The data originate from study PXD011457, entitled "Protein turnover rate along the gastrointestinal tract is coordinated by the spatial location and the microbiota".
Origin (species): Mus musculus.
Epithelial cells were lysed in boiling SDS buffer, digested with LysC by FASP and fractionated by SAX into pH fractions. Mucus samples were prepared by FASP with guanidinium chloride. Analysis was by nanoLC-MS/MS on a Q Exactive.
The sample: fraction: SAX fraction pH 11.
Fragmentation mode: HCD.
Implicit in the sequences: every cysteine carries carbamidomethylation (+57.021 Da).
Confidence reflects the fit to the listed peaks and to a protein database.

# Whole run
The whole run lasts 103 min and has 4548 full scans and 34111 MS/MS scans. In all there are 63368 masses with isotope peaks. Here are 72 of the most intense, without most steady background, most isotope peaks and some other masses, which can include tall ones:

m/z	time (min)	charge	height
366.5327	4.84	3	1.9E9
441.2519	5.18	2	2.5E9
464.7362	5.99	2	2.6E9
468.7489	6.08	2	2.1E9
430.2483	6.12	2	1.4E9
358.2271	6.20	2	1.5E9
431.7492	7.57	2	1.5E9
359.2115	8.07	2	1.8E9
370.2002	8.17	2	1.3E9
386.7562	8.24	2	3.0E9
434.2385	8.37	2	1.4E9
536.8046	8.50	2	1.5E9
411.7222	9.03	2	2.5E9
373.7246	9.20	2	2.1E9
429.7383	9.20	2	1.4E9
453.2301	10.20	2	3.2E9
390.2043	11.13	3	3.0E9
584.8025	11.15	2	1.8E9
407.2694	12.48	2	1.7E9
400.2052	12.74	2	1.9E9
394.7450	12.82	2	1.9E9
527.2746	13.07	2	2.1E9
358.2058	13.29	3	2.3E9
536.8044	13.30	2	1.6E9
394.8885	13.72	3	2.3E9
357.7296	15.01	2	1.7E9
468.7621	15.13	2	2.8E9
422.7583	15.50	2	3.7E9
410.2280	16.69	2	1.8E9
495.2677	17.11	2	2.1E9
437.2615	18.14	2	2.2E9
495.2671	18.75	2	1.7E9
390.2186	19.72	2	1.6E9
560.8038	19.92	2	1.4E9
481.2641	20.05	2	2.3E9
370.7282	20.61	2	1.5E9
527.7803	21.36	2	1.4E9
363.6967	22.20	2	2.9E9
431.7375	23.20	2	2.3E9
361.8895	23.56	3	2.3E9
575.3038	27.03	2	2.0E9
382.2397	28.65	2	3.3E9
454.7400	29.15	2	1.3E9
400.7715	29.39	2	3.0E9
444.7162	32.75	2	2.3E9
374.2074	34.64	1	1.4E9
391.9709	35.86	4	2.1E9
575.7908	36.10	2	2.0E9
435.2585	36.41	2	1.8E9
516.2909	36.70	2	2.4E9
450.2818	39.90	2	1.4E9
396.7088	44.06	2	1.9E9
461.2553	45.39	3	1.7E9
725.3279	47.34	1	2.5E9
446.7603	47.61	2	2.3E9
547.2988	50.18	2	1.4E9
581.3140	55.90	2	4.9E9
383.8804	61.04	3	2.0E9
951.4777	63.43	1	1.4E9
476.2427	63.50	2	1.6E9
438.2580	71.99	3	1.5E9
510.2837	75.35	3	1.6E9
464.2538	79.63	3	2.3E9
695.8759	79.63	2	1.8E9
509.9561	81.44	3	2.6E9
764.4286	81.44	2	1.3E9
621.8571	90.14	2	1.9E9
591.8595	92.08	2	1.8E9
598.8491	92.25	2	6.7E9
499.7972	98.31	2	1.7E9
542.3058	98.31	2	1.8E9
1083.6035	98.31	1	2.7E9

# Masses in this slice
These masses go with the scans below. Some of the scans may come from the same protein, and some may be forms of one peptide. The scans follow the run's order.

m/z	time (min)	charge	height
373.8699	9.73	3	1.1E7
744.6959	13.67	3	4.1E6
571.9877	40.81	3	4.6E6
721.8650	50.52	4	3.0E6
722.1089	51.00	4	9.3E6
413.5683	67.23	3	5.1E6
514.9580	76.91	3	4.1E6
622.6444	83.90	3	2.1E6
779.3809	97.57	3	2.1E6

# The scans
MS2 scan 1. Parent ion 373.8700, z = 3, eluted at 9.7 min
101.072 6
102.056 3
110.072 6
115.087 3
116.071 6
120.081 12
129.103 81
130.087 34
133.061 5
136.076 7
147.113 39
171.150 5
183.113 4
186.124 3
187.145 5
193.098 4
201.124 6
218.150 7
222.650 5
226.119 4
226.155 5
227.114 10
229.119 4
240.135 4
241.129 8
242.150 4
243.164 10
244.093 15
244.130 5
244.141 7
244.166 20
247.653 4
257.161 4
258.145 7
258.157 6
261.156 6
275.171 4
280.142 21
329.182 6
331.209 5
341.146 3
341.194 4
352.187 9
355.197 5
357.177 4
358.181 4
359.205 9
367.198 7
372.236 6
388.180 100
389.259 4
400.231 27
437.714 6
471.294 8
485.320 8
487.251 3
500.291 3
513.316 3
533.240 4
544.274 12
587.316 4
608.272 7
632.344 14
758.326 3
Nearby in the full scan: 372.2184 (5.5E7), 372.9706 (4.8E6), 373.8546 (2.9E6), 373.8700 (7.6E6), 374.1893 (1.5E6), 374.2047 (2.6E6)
Fragment ions: 147.113 y1+, 280.142 b4++, 388.180 b6++, 437.714 b7++, 487.251 b8++, 129.103 y1-H2O+, 130.087 y1-NH3+, 758.326 b6-NH3+
Best candidate: RRMDTDVVK
Confidence: high

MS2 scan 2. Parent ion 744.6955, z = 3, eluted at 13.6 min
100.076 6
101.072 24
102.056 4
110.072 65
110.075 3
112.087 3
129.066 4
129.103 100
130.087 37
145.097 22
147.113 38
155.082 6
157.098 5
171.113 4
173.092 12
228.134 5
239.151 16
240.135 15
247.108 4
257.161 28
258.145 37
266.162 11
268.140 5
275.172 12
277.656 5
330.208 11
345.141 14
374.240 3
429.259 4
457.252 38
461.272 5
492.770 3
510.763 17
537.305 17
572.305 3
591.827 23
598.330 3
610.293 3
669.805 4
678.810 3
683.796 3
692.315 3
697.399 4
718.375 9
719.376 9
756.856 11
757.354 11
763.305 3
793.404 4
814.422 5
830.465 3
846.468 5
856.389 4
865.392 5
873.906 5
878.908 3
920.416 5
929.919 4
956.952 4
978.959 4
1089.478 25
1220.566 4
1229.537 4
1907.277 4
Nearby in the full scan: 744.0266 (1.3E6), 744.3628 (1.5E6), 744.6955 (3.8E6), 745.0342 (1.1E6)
Fragment ions: 147.113 y1+, 275.172 y2+, 374.240 y3+, 718.375 y6+, 846.468 y7+, 173.092 b2+, 457.252 b4+, 277.656 b5++, 814.422 b7+, 1089.478 b9+, 756.856 b13++, 129.103 y1-H2O+, 130.087 y1-NH3+, 257.161 y2-H2O+, 258.145 y2-NH3+, 878.908 y15-NH3++, 956.952 y16-NH3++, 155.082 b2-H2O+, 1229.537 b11-H2O+, 683.796 b12-H2O++, 920.416 b16-NH3++, 145.097 a2+, 429.259 a4+, 228.134 int. QV, 266.162 int. HK, 345.141 int. SEQ, 101.072 Q immonium, 102.056 E immonium, 110.072 H immonium, 112.087 R-NH3 immonium, 719.376 y6+ M+1, 757.354 b13++ M+1
Best candidate: ATQRPPYCDGTHKSEQVQK with an M+2 precursor
Confidence: high

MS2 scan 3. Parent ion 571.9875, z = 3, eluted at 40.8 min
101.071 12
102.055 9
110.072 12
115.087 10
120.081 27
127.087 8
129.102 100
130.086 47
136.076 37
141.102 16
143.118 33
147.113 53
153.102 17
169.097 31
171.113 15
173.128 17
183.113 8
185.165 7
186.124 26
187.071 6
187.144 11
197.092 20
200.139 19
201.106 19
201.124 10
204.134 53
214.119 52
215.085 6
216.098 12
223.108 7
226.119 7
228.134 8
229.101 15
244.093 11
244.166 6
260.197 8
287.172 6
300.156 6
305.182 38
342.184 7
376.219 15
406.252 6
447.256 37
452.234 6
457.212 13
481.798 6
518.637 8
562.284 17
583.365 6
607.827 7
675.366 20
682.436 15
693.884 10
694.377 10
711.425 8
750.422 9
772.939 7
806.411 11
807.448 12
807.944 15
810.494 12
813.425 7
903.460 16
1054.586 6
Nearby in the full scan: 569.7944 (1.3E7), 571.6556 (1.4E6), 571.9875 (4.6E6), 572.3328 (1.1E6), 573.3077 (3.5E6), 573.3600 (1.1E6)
Fragment ions: 147.113 y1+, 204.134 y2+, 305.182 y3+, 376.219 y4+, 447.256 y5+, 562.284 y6+, 675.366 y7+, 806.411 y8+, 903.460 y9+, 452.234 y9++, 693.884 y13++, 750.422 y14++, 807.448 y15++, 214.119 b2+, 682.436 b6+, 810.494 b7+, 129.102 y1-H2O+, 130.086 y1-NH3+, 287.172 y3-H2O+, 197.092 b2-NH3+, 186.124 a2+, 187.071 int. DA, 200.139 int. NI-CO, 201.106 int. PM-CO, 226.119 int. QP, 228.134 int. NI, 229.101 int. PM, 300.156 int. LDA, 342.184 int. PML, 457.212 int. PMLD, 101.071 Q immonium, 807.944 y15++ M+1
Best candidate: VNIARKQPMLDAATGK with an M+1 precursor
Confidence: high

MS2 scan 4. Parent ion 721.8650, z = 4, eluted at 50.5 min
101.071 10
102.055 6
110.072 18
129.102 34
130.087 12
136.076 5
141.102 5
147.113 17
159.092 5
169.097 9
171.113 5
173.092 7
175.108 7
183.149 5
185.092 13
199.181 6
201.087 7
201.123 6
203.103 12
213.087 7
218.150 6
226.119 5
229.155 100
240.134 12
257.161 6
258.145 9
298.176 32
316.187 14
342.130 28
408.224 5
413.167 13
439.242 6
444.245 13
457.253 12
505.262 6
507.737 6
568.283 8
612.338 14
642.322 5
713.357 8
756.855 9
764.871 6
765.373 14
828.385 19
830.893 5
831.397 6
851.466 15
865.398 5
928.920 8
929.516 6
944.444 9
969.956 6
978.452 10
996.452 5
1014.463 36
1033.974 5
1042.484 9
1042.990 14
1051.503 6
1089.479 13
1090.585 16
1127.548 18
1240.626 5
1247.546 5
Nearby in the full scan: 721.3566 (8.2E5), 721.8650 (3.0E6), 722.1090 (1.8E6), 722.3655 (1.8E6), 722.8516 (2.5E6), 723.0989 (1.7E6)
Fragment ions: 229.155 y2+, 316.187 y3+, 173.092 b2+, 457.253 b4+, 1089.479 b9+, 1247.546 b11+, 756.855 b13++, 928.920 b16++, 978.452 b17++, 1042.484 b18++, 298.176 y3-H2O+, 439.242 b4-H2O+, 1033.974 b18-NH3++, 101.071 Q immonium, 102.055 E immonium, 110.072 H immonium, 136.076 Y immonium, 1042.990 b18++ M+1
Best candidate: ATQRPPYCDGTHKSEQVQKAEVGSPL with an M+1 precursor
Confidence: fairly high

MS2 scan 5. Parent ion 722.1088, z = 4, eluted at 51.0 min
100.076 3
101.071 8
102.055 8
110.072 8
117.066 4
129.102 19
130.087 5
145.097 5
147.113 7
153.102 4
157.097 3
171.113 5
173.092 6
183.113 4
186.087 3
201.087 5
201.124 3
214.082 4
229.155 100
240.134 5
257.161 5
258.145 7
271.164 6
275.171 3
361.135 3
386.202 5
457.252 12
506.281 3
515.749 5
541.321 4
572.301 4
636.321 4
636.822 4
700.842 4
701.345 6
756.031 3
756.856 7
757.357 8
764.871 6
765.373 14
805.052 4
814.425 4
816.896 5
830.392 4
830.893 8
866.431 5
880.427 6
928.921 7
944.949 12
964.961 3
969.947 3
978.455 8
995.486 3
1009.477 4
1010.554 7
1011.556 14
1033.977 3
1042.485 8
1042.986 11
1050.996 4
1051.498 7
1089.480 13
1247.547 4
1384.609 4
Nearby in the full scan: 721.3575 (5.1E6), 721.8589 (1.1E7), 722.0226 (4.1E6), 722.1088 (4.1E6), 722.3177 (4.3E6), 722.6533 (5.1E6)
Fragment ions: 229.155 y2+, 173.092 b2+, 457.252 b4+, 814.425 b7+, 1089.480 b9+, 1247.547 b11+, 1384.609 b12+, 756.856 b13++, 928.921 b16++, 978.455 b17++, 1042.485 b18++, 1010.554 y10-NH3+, 969.947 b17-NH3++, 1033.977 b18-NH3++, 145.097 a2+, 129.102 int. VG-CO, 157.097 int. VG, 201.087 int. AE, 257.161 int. QK, 101.071 Q immonium, 102.055 E immonium, 110.072 H immonium, 757.357 b13++ M+1, 1011.556 y10-NH3+ M+1, 1042.986 b18++ M+1
Best candidate: ATQRPPYCDGTHKSEQVQKAEVGSPL with an M+2 precursor
Confidence: fairly high

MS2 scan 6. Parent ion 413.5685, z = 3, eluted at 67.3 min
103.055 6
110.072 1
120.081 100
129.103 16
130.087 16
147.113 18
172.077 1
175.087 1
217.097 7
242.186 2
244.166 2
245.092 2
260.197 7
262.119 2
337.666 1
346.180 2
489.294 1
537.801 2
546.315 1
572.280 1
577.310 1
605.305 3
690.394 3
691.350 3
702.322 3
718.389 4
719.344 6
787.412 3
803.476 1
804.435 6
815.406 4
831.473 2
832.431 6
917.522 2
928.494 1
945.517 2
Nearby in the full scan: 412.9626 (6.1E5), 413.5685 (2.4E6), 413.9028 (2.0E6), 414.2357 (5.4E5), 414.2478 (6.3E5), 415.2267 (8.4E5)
Fragment ions: 147.113 y1+, 260.197 y2+, 489.294 y8++, 546.315 y9++, 262.119 b2+, 719.344 b6+, 129.103 y1-H2O+, 130.087 y1-NH3+, 242.186 y2-H2O+, 537.801 y9-NH3++, 245.092 b2-NH3+, 702.322 b6-NH3+, 691.350 a6+, 120.081 F immonium
Best candidate: FNTERAFILK
Confidence: high

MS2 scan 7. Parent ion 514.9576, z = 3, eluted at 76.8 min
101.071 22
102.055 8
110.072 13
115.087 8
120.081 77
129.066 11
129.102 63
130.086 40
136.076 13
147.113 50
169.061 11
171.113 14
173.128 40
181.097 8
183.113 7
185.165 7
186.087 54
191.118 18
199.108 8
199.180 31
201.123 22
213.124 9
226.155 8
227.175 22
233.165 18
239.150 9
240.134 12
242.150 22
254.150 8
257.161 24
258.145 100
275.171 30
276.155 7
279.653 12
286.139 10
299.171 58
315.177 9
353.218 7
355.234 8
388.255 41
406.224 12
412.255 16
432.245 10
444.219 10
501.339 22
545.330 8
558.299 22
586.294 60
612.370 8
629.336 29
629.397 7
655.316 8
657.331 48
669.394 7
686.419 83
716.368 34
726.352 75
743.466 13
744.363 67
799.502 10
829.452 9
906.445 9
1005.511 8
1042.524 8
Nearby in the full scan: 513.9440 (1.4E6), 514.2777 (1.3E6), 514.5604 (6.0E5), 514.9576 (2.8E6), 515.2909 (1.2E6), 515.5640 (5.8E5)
Fragment ions: 147.113 y1+, 275.171 y2+, 388.255 y3+, 501.339 y4+, 629.397 y5+, 686.419 y6+, 799.502 y7+, 315.177 b3+, 444.219 b4+, 586.294 b6+, 657.331 b7+, 744.363 b8+, 1042.524 b11+, 129.102 y1-H2O+, 130.086 y1-NH3+, 257.161 y2-H2O+, 258.145 y2-NH3+, 612.370 y5-NH3+, 669.394 y6-NH3+, 726.352 b8-H2O+, 558.299 a6+, 629.336 a7+, 716.368 a8+, 171.113 int. LG, 173.128 int. SL-CO, 183.113 int. SL-H2O, 186.087 int. GQ, 199.180 int. IL-CO, 201.123 int. SL, 227.175 int. IL, 242.150 int. QI, 299.171 int. LGQ, 355.234 int. QIL, 412.255 int. LGQI, 101.071 Q immonium, 102.055 E immonium
Best candidate: SAREAAASLGQILQK
Confidence: high

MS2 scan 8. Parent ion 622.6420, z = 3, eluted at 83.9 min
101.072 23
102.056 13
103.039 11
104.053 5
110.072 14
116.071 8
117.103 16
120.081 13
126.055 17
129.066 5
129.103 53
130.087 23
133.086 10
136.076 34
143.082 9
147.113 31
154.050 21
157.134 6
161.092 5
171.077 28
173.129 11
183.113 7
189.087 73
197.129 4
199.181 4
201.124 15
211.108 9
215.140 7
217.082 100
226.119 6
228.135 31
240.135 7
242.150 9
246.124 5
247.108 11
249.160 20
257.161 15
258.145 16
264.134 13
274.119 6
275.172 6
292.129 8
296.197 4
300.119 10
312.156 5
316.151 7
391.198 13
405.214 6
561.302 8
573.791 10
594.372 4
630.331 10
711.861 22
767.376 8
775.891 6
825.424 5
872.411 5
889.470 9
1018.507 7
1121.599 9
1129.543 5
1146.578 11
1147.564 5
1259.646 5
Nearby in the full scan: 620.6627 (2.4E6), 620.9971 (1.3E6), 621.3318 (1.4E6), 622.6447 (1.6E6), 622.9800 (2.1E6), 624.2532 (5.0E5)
Fragment ions: 147.113 y1+, 275.172 y2+, 889.470 y7+, 1018.507 y8+, 1146.578 y9+, 573.791 y9++, 1259.646 y10+, 630.331 y10++, 711.861 y11++, 775.891 y12++, 825.424 y13++, 217.082 b2+, 316.151 b3+, 129.103 y1-H2O+, 130.087 y1-NH3+, 257.161 y2-H2O+, 258.145 y2-NH3+, 1129.543 y9-NH3+, 767.376 y12-NH3++, 189.087 a2+, 228.135 int. VQ, 242.150 int. IQ, 264.134 int. QY-CO, 292.129 int. QY, 391.198 int. VQY, 405.214 int. QYI, 101.072 Q immonium, 102.056 E immonium, 136.076 Y immonium
Best candidate: SEVQYIQEARNCLQK
Confidence: high

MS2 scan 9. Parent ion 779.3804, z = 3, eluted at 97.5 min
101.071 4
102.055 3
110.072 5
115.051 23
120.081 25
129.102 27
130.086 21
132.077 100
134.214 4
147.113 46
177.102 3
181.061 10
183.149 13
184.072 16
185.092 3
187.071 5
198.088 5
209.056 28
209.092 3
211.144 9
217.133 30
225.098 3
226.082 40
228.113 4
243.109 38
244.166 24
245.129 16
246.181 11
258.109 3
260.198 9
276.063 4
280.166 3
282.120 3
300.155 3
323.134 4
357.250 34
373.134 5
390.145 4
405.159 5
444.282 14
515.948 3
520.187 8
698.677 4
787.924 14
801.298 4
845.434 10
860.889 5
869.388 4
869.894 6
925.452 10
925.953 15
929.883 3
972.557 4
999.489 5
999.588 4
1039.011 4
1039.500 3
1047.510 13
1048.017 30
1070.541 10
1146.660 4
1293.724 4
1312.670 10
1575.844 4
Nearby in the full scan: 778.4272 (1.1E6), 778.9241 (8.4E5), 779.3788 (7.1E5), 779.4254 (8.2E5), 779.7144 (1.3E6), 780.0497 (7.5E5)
Fragment ions: 147.113 y1+, 260.198 y2+, 357.250 y3+, 444.282 y4+, 999.588 y9+, 1146.660 y10+, 1293.724 y11+, 787.924 y14++, 845.434 y15++, 925.452 y16++, 1047.510 y18++, 698.677 y18+++, 243.109 b2+, 129.102 y1-H2O+, 130.086 y1-NH3+, 1039.011 y18-NH3++, 225.098 b2-H2O+, 226.082 b2-NH3+, 323.134 b3-NH3+, 801.298 b7-H2O+, 282.120 int. GSH, 405.159 int. PFC, 520.187 int. PFCD, 101.071 Q immonium, 110.072 H immonium, 120.081 F immonium, 925.953 y16++ M+1, 1048.017 y18++ M+1
Best candidate: NQPFCDGSHFFQRTGLSPLK
Confidence: high

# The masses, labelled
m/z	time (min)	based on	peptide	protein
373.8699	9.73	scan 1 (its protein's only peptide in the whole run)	RRMDTDVVK	Ube2h (rests on one peptide)
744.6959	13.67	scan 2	ATQRPPYCDGTHKSEQVQK with an M+2 precursor	Cisd3
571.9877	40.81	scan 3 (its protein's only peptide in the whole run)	VNIARKQPMLDAATGK with an M+1 precursor	Nelfe (rests on one peptide)
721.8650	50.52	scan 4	ATQRPPYCDGTHKSEQVQKAEVGSPL with an M+1 precursor	Cisd3
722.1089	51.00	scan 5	ATQRPPYCDGTHKSEQVQKAEVGSPL with an M+2 precursor	Cisd3
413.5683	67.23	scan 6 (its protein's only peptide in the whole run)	FNTERAFILK	Rassf6 (rests on one peptide)
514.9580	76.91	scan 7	SAREAAASLGQILQK	Sun2
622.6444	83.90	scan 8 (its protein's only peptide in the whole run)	SEVQYIQEARNCLQK	Tuft1 (rests on one peptide)
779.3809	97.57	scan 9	NQPFCDGSHFFQRTGLSPLK	Cisd3

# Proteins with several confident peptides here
- Scans 2, 4, 5 and 9: 3 peptides of CDGSH iron-sulfur domain-containing protein 3, mitochondrial (Cisd3, B1AR13). These scans cover residues 77-96 and 112-137 of its 137 residues.